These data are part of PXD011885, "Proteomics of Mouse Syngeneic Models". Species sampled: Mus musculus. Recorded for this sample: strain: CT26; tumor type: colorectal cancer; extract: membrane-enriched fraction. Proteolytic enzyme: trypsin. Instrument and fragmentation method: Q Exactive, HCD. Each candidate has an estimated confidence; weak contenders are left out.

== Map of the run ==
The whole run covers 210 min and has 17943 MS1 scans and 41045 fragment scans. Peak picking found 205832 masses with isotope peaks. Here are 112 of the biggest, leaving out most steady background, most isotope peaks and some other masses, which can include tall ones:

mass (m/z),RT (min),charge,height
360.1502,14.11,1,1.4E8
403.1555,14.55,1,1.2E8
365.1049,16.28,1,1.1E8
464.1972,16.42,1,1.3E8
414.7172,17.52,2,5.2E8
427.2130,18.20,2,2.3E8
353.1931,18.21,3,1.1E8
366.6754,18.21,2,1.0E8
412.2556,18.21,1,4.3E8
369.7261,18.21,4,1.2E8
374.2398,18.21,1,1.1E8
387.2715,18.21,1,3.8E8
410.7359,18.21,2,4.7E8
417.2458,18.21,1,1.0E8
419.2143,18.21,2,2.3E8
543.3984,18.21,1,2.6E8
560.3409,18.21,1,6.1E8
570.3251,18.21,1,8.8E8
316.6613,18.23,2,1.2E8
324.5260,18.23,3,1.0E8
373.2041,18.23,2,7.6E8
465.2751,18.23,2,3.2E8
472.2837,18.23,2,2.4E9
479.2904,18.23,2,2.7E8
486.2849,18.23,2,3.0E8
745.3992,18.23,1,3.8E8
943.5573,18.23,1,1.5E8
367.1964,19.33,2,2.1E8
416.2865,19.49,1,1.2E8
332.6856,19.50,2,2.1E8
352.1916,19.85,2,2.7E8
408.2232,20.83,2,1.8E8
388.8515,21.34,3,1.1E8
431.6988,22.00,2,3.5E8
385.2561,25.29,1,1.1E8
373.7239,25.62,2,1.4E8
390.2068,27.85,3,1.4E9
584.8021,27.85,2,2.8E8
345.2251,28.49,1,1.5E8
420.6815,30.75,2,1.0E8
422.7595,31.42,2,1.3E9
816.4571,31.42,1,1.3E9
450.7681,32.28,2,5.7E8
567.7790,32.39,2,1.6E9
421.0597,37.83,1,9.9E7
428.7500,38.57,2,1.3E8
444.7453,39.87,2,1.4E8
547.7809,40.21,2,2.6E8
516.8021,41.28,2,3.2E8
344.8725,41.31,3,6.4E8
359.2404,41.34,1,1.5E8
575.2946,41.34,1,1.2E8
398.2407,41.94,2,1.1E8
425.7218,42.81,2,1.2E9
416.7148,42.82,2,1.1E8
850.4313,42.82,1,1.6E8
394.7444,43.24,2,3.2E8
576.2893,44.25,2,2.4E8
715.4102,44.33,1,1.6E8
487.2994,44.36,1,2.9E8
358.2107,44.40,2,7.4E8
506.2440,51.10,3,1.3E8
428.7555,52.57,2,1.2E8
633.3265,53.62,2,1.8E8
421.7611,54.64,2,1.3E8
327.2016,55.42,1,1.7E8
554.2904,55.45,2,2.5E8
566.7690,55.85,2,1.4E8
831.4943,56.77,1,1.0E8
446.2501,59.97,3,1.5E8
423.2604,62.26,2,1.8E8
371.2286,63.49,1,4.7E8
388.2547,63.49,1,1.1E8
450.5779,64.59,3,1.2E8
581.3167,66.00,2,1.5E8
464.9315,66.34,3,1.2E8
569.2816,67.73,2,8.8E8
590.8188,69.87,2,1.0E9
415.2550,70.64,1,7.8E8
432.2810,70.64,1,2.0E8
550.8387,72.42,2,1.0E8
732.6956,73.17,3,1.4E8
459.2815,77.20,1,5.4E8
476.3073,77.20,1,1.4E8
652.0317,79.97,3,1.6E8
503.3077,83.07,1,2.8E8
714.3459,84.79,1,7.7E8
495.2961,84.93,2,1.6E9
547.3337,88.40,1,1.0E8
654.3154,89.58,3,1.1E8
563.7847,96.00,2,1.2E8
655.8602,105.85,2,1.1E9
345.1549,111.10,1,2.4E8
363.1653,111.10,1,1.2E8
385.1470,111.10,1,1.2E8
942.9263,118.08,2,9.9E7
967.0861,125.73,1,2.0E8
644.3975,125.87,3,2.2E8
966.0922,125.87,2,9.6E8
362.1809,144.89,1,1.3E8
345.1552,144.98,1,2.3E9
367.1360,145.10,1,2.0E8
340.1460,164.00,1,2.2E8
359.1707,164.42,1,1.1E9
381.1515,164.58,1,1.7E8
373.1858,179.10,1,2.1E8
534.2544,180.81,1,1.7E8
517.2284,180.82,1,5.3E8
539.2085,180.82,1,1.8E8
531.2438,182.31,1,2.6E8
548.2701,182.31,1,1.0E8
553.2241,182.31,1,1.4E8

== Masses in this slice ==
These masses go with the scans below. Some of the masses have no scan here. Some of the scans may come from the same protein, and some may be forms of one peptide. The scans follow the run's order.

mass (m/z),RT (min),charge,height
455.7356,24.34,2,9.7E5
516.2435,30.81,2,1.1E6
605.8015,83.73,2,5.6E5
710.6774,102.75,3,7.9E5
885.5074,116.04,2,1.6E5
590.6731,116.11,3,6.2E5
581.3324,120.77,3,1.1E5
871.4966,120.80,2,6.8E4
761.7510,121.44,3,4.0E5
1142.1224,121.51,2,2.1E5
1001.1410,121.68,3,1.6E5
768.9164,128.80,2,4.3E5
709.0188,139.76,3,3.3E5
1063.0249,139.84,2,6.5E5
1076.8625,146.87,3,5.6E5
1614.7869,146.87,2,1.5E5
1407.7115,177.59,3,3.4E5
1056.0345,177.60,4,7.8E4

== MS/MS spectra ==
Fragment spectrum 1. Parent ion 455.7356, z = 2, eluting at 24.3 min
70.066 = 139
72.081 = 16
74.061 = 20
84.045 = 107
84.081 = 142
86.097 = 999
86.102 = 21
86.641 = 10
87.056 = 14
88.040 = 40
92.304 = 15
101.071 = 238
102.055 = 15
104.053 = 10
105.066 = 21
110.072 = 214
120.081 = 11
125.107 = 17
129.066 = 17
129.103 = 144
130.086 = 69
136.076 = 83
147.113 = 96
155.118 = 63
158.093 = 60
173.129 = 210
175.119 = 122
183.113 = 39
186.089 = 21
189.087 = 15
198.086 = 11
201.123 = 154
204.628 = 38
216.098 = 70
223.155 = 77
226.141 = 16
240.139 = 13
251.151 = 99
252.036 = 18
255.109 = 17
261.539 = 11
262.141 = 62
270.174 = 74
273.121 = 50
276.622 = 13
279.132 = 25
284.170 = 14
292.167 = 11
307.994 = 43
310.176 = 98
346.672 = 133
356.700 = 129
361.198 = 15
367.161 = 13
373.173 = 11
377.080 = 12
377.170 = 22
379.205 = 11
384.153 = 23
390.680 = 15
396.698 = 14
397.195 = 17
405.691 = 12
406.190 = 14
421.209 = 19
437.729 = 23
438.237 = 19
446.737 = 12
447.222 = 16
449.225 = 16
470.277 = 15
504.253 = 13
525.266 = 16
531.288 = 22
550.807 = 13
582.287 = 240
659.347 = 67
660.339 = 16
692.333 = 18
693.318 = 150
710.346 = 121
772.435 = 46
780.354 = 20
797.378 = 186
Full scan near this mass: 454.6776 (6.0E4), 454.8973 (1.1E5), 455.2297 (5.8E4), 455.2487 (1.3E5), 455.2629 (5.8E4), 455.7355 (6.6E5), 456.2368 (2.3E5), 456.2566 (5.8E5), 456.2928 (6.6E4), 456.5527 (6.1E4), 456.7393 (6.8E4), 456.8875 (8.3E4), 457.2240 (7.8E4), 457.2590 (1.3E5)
Possible identities: {"LSQGSQYK": "almost certain, 99%"}
Protein: Acyl-coenzyme A thioesterase 9, mitochondrial (Acot9, Q9R0X4) (or a close relative)
Fragment ions: immonium Q-NH3 = 84.05 | immonium K-NH3 = 84.08 | immonium L/I = 86.10 | immonium Q = 101.07 | y1-H2O = 129.10 | y1-NH3 = 130.09 | immonium Y = 136.08 | y1 = 147.11 | int QG-CO = 158.09 | a2 = 173.13 | b2-H2O = 183.11 | int QG = 186.09 | int SQ-H2O = 198.09 | b2 = 201.12 | int SQ = 216.10 | int SQG-H2O = 255.11 | int SQG = 273.12 | y2-H2O = 292.17 | y2 = 310.18 | y6-H2O^2 = 346.67 | y7-NH3^2 = 390.68 | y3-NH3 = 421.21 | y3 = 438.24 | parent-NH3^2 = 447.22 | y4 = 525.27 | y5 = 582.29 | y6-H2O = 692.33 | y6-NH3 = 693.32 | y6 = 710.35 | y7-NH3 = 780.35 | y7 = 797.38

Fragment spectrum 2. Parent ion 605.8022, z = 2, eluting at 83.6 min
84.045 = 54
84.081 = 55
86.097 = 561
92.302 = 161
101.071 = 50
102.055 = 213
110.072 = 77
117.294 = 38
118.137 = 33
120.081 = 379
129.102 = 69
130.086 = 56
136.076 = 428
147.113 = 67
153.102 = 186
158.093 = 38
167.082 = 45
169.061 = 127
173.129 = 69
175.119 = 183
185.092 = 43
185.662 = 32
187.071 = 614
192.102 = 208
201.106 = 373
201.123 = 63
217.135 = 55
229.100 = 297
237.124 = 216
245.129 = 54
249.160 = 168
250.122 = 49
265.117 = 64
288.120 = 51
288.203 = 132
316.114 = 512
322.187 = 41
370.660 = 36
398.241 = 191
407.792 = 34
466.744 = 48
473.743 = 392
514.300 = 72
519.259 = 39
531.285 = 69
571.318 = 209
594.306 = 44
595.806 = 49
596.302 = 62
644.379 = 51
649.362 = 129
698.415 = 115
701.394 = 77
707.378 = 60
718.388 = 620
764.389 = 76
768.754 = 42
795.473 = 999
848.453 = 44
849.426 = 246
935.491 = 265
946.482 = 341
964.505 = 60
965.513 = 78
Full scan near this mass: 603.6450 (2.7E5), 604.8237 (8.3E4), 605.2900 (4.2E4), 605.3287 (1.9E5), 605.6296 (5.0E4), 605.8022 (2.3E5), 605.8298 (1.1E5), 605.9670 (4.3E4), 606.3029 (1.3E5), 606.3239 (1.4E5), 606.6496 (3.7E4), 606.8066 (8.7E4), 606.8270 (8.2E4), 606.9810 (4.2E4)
Possible identities: {"YTPMFGPEIR": "almost certain, 99%"}
Protein: Sphingomyelin phosphodiesterase 4 (Smpd4, Q6ZPR5)
Fragment ions: immonium E-H2O = 84.05 | immonium L/I = 86.10 | immonium E = 102.06 | immonium F = 120.08 | immonium Y = 136.08 | y1-NH3 = 158.09 | y1 = 175.12 | a2 = 237.12 | b2 = 265.12 | y2 = 288.20 | y8^2 = 473.74 | y4 = 514.30 | y5 = 571.32 | y6 = 718.39 | y7 = 849.43 | y8 = 946.48

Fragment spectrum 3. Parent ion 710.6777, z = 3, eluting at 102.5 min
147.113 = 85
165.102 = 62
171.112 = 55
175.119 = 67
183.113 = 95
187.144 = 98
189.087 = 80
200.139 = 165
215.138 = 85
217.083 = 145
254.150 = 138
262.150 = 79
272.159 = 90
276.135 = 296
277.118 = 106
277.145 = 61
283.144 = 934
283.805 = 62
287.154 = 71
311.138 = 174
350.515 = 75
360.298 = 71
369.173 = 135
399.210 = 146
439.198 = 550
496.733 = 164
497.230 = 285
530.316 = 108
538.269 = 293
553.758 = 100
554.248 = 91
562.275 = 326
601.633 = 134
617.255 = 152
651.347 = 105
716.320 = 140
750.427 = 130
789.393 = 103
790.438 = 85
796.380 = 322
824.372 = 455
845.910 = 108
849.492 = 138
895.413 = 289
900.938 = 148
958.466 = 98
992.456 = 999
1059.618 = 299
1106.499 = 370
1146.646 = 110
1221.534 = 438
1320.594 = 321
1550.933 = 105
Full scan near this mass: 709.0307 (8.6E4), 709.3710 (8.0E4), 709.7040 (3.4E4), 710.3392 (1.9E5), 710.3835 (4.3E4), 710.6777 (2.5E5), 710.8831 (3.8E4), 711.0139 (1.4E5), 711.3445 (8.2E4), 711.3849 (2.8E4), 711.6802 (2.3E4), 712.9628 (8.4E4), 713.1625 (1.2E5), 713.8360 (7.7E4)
Possible identities: unknown

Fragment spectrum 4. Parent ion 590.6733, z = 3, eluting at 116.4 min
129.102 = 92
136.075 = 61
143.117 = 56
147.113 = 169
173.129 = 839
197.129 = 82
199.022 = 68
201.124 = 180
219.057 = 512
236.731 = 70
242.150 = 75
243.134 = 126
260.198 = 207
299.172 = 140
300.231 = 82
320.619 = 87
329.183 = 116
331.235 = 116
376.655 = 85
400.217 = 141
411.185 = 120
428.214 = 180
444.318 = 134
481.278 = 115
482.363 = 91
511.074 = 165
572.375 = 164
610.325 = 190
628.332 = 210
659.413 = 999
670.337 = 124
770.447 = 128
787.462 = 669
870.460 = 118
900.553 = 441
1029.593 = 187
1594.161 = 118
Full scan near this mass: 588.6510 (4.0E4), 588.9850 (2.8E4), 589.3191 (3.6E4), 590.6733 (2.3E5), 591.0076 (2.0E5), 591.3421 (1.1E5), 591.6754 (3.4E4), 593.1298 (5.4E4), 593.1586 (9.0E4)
Possible identities: {"TVQGLEIELQSQLALK": "almost certain, 99%"}
Protein: Keratin, type I cytoskeletal 10 (Krt10, P02535) (or a close relative), a common contaminant
Fragment ions: y1-H2O = 129.10 | y1 = 147.11 | a2 = 173.13 | b2 = 201.12 | int LQ = 242.15 | int LE = 243.13 | y2 = 260.20 | int QGL = 299.17 | b3 = 329.18 | y3 = 331.24 | int SQLA = 400.22 | int QGLE = 428.21 | y4 = 444.32 | b5-H2O = 481.28 | y5 = 572.38 | b6-H2O = 610.33 | b6 = 628.33 | y6 = 659.41 | y7-NH3 = 770.45 | y7 = 787.46 | b8 = 870.46 | y8 = 900.55 | y9 = 1029.59

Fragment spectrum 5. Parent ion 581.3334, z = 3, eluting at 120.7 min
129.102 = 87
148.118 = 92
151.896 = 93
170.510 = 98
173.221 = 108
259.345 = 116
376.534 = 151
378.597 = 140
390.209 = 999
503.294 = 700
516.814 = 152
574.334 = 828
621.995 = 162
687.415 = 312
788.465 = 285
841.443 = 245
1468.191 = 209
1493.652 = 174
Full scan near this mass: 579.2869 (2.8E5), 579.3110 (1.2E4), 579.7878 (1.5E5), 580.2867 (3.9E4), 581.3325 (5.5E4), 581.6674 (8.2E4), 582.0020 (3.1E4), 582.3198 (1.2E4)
Possible identities: {"LSEAQLAQLTLALGSAR": "highly likely, 90%"}
Protein: Sphingomyelin phosphodiesterase 4 (Smpd4, Q6ZPR5)
Fragment ions: y4 = 390.21 | y5 = 503.29 | y6 = 574.33 | y7 = 687.42 | y8 = 788.47 | b8 = 841.44

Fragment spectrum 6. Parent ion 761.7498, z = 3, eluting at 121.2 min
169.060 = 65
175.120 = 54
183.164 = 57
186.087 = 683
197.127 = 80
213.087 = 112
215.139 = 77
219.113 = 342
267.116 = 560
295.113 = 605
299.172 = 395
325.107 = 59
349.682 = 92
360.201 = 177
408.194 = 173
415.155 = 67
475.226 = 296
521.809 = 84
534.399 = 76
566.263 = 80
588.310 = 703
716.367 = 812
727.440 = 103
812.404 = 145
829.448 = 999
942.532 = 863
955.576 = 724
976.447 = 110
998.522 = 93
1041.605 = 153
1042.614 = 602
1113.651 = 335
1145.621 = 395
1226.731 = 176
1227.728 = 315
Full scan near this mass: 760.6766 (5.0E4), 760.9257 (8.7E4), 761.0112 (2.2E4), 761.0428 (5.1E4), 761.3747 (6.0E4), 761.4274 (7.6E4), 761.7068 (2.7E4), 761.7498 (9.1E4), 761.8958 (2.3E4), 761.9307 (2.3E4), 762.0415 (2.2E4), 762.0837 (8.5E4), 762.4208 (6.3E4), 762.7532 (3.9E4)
Possible identities: {"GQILTLTTDNANVLLQIDNAR": "almost certain, 99%"}
Protein: Keratin, type I cytoskeletal 10 (Krt10, P02535) (or a close relative), a common contaminant
Fragment ions: b2-NH3 = 169.06 | y1 = 175.12 | b2 = 186.09 | int LT-H2O = 197.13 | int LT = 215.14 | b3 = 299.17 | y6-H2O^2 = 349.68 | y3 = 360.20 | int DNAN = 415.16 | y4 = 475.23 | y5 = 588.31 | y6 = 716.37 | b7 = 727.44 | y7 = 829.45 | y8 = 942.53 | y9 = 1041.61
Apparently also in the isolation window: YMLASPDVASILLK, charge 2, m/z 760.93; its peaks: b2 = 295.11 | b3 = 408.19 | b5 = 566.26 | y9 = 955.58 | y10 = 1042.61 | y11 = 1113.65 | y12 = 1226.73

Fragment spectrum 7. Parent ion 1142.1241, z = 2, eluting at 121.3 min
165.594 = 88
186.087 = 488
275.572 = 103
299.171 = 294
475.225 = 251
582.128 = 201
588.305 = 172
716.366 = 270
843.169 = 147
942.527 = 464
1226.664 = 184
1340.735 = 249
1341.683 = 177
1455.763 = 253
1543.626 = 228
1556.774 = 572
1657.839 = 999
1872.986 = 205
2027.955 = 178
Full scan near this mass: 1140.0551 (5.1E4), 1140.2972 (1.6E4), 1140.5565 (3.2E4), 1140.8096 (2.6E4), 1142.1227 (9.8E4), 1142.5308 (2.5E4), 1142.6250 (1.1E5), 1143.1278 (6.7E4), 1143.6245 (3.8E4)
Same neutral mass as scan 6, at another charge and at about the same time. Recurring here: scan 6's b2, b3, y4, y5, y6 and y8.
Possible identities: {"GQILTLTTDNANVLLQIDNAR": "almost certain, 99%"}
Protein: Keratin, type I cytoskeletal 10 (Krt10, P02535) (or a close relative), a common contaminant
Fragment ions: b2 = 186.09 | b3 = 299.17 | y4 = 475.23 | y5 = 588.31 | y6 = 716.37 | y8 = 942.53 | y11 = 1226.66 | y12 = 1340.74 | b13 = 1341.68 | y13 = 1455.76 | y14 = 1556.77 | y15 = 1657.84

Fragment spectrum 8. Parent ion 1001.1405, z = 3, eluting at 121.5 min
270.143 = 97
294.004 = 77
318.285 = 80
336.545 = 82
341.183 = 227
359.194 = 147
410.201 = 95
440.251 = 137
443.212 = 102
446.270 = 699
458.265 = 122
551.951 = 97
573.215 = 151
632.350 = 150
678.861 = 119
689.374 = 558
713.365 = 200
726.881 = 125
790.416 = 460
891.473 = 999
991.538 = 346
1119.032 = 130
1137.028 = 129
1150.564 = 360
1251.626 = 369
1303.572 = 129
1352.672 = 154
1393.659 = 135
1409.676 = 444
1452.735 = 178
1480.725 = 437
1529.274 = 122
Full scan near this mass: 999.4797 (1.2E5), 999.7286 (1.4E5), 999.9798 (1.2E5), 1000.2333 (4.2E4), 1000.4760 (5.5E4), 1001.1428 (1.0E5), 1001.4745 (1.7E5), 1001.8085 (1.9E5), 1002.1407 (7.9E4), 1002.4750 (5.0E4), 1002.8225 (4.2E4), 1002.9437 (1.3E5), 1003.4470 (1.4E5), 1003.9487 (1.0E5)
Possible identities: {"TVSAVC(cam)LPSASDDFAAGTTC(cam)VTTGWGLTR": "highly likely, 90%"}
Protein: Chymotrypsinogen A (P00766, Bos taurus), a common contaminant
Fragment ions: b3-H2O = 270.14 | b4-H2O = 341.18 | b4 = 359.19 | b5-H2O = 440.25 | y4 = 446.27 | b5 = 458.27 | int PSASDD = 573.22 | y5 = 632.35 | y6 = 689.37 | b7-H2O = 713.37 | y7 = 790.42 | y8 = 891.47 | y10 = 1150.56 | y11 = 1251.63 | b13 = 1303.57 | y12 = 1352.67 | y13 = 1409.68 | y14 = 1480.73

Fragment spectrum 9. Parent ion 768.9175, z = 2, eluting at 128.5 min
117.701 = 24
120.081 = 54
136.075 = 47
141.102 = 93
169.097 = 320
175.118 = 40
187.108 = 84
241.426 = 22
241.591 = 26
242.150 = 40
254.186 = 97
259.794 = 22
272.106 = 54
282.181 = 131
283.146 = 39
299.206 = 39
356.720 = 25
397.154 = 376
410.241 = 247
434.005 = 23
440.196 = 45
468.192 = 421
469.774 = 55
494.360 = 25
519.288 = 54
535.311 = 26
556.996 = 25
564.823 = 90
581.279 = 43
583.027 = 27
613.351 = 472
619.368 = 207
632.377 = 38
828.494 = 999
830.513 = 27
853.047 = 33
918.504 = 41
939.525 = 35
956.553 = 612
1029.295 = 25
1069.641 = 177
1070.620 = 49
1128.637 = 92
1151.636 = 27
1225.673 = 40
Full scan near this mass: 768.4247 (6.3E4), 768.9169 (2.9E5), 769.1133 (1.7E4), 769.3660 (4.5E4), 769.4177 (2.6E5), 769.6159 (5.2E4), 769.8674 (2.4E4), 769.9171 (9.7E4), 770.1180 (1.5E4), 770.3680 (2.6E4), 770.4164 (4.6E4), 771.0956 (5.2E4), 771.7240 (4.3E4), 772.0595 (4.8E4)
Possible identities: {"C(pyrocam)GVPAIQPVLSGLSR": "more likely than not, 70%"}
Protein: Chymotrypsinogen A (P00766, Bos taurus), a common contaminant, if the peptide is right
Fragment ions: int PA-CO = 141.10 | int PA = 169.10 | y1 = 175.12 | int IQ = 242.15 | a3 = 272.11 | int PAI = 282.18 | b4 = 397.15 | int PAIQ = 410.24 | a5 = 440.20 | b5 = 468.19 | y9-H2O^2 = 469.77 | y5 = 519.29 | b6 = 581.28 | y12^2 = 619.37 | y6 = 632.38 | y8 = 828.49 | y9-NH3 = 939.53 | y9 = 956.55 | y10 = 1069.64

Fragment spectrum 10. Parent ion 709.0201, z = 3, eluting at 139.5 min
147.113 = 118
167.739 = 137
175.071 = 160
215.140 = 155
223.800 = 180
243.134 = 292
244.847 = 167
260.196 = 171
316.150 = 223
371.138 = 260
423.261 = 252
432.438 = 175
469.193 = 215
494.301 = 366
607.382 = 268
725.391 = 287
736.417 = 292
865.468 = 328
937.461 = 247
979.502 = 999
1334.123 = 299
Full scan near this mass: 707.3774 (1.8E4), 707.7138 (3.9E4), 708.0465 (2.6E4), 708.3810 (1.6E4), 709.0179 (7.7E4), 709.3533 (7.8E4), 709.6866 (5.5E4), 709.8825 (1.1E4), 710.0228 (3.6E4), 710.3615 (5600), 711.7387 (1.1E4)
Possible identities: {"SDLEMQIESLNEELAYLK": "almost certain, 98%"}
Protein: Keratin, type I cytoskeletal 10 (Krt10, P02535) (or a close relative), a common contaminant
Fragment ions: y1 = 147.11 | a2 = 175.07 | int LE-CO = 215.14 | int LE = 243.13 | y2 = 260.20 | b3 = 316.15 | y3 = 423.26 | y4 = 494.30 | y5 = 607.38 | y6 = 736.42 | y7 = 865.47 | y8 = 979.50

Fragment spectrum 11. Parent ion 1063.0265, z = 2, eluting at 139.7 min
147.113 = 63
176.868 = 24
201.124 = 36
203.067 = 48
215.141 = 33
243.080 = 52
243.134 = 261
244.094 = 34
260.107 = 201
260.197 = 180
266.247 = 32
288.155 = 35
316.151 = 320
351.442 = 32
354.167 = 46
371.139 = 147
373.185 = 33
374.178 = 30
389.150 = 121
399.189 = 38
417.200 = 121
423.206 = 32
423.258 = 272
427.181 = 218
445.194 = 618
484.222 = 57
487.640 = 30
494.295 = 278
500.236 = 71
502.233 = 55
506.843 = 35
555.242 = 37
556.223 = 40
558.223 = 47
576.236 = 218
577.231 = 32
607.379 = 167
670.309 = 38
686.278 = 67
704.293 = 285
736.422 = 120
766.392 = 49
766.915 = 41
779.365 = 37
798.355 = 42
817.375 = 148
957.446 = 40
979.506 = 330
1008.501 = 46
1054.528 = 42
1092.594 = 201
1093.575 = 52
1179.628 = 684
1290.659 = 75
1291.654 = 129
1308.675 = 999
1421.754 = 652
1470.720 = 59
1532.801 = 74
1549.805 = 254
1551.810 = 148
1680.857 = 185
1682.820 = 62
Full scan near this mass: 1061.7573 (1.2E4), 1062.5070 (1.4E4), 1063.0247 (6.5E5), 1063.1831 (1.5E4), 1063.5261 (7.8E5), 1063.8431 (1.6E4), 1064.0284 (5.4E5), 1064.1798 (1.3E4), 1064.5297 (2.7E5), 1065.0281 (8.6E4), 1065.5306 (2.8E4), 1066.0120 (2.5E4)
The same neutral mass as scan 10, at another charge and at about the same time. Shared peaks include scan 10's b3, y1, y2, y3, y4, y5, y6 and y8.
Possible identities: {"SDLEMQIESLNEELAYLK": "almost certain, 99%"}
Protein: Keratin, type I cytoskeletal 10 (Krt10, P02535) (or a close relative), a common contaminant
Fragment ions: y1 = 147.11 | int SL = 201.12 | b2 = 203.07 | int LE-CO = 215.14 | int LE = 243.13 | int NE = 244.09 | int MQ = 260.11 | y2 = 260.20 | a3 = 288.16 | b3 = 316.15 | int EMQ-H2O = 371.14 | int LEM = 374.18 | int EMQ = 389.15 | a4 = 417.20 | y3 = 423.26 | b4-H2O = 427.18 | b4 = 445.19 | y4 = 494.30 | int LEMQ = 502.23 | b5-H2O = 558.22 | b5 = 576.24 | y5 = 607.38 | b6-H2O = 686.28 | b6 = 704.29 | y6 = 736.42 | y13-H2O^2 = 766.39 | b7 = 817.38 | y8 = 979.51 | parent-NH3^2 = 1054.53 | y9 = 1092.59 | y10 = 1179.63 | y11-H2O = 1290.66 | y11-NH3 = 1291.65 | y11 = 1308.68 | y12 = 1421.75 | y13-NH3 = 1532.80 | y13 = 1549.81 | y14 = 1680.86

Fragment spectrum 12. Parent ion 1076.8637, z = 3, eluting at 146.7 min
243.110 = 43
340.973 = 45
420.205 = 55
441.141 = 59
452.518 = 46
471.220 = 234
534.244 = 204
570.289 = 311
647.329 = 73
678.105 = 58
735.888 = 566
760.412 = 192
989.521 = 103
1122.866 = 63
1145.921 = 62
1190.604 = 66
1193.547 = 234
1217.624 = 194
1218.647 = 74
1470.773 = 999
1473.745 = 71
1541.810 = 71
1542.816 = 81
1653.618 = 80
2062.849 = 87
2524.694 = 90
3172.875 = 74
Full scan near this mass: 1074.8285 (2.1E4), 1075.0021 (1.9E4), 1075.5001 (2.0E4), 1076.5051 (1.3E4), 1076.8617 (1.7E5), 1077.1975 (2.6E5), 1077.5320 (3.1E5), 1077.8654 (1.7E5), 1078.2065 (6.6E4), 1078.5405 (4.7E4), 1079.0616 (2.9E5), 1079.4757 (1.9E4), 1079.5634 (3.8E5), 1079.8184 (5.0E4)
Possible identities: {"DLQNVSTGDVNVEMNAAPGVDLTQLLNNMR": "highly likely, 90%"}
Protein: Keratin, type I cytoskeletal 10 (Krt10, P02535) (or a close relative), a common contaminant
Fragment ions: int QN = 243.11 | y3 = 420.21 | b4 = 471.22 | y4 = 534.24 | b5 = 570.29 | y5 = 647.33 | y13^2 = 735.89 | y6 = 760.41 | y8 = 989.52 | y10 = 1217.62 | y13 = 1470.77 | y14 = 1541.81 | y14 isotope = 1542.82

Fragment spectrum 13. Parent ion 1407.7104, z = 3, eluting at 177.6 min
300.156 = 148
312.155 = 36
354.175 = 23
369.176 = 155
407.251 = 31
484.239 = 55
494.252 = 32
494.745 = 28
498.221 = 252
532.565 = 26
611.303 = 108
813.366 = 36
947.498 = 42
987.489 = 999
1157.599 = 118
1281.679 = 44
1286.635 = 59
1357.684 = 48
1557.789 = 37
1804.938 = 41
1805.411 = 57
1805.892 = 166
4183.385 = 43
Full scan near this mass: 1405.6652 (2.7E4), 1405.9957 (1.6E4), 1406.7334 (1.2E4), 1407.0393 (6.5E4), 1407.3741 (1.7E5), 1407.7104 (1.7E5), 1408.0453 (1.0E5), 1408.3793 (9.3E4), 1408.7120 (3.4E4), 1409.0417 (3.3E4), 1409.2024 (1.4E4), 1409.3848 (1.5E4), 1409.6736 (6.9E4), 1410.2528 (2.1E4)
Possible identities: {"SLSFLFEYIGEMGKDYIYAVTPLLEDALMDRDLVHR at M+1": "about even, 60%"}
Protein: Splicing factor 3B subunit 1 (Sf3b1, Q99NB9), if the peptide is right
Fragment ions: int IGE = 300.16 | y16^2 = 947.50 | b8 = 987.49 | b10 = 1157.60 | b11 = 1286.64

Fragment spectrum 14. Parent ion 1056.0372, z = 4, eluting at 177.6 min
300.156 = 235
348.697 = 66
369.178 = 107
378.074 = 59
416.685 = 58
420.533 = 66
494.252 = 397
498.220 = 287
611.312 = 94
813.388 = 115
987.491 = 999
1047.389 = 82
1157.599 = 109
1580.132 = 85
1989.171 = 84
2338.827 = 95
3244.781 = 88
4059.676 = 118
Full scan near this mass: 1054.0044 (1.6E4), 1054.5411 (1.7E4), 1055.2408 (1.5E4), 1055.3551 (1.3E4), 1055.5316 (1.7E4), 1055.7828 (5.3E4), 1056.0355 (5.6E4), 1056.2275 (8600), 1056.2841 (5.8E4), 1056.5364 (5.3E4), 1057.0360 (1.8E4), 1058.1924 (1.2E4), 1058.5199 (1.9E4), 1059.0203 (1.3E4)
Possible identities: {"SLSFLFEYIGEMGKDYIYAVTPLLEDALMDRDLVHR at M+1": "about even, 55%"}
Protein: Splicing factor 3B subunit 1 (Sf3b1, Q99NB9), if the peptide is right
Fragment ions: int IGE = 300.16 | b8 = 987.49 | b10 = 1157.60

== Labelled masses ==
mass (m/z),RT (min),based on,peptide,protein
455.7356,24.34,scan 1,LSQGSQYK,Acot9 (or a close relative)
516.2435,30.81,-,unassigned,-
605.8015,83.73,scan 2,YTPMFGPEIR,Smpd4
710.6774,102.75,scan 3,unassigned,-
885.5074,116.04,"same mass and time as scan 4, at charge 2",TVQGLEIELQSQLALK,"Krt10 (or a close relative), a contaminant"
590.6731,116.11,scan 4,TVQGLEIELQSQLALK,"Krt10 (or a close relative), a contaminant"
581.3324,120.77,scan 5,LSEAQLAQLTLALGSAR,Smpd4
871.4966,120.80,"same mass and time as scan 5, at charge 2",LSEAQLAQLTLALGSAR,Smpd4
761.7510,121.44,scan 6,GQILTLTTDNANVLLQIDNAR,"Krt10 (or a close relative), a contaminant"
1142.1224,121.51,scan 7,GQILTLTTDNANVLLQIDNAR,"Krt10 (or a close relative), a contaminant"
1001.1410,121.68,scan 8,TVSAVC(cam)LPSASDDFAAGTTC(cam)VTTGWGLTR,"Chymotrypsinogen A (P00766) of Bos taurus, a contaminant"
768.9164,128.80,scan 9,C(pyrocam)GVPAIQPVLSGLSR (uncertain),"Chymotrypsinogen A (P00766) of Bos taurus, a contaminant, if the peptide is right"
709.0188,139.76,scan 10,SDLEMQIESLNEELAYLK,"Krt10 (or a close relative), a contaminant"
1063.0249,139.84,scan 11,SDLEMQIESLNEELAYLK,"Krt10 (or a close relative), a contaminant"
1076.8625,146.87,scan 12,DLQNVSTGDVNVEMNAAPGVDLTQLLNNMR,"Krt10 (or a close relative), a contaminant"
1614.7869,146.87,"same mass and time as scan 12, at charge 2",DLQNVSTGDVNVEMNAAPGVDLTQLLNNMR,"Krt10 (or a close relative), a contaminant"
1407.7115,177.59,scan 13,SLSFLFEYIGEMGKDYIYAVTPLLEDALMDRDLVHR at M+1 (uncertain),"Sf3b1, if the peptide is right"
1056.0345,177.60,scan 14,SLSFLFEYIGEMGKDYIYAVTPLLEDALMDRDLVHR at M+1 (uncertain),"Sf3b1, if the peptide is right"

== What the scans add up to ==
- Scans 2 and 5: 2 peptides of Sphingomyelin phosphodiesterase 4 (Smpd4, Q6ZPR5). These scans cover residues 538-547 and 628-644 of its 823 residues.
- Scans 4, 6, 7, 10, 11 and 12: 4 peptides of Keratin, type I cytoskeletal 10 (Krt10, P02535), a common contaminant. These scans cover residues 206-226, 265-282, 291-320 and 369-384 of its 570 residues.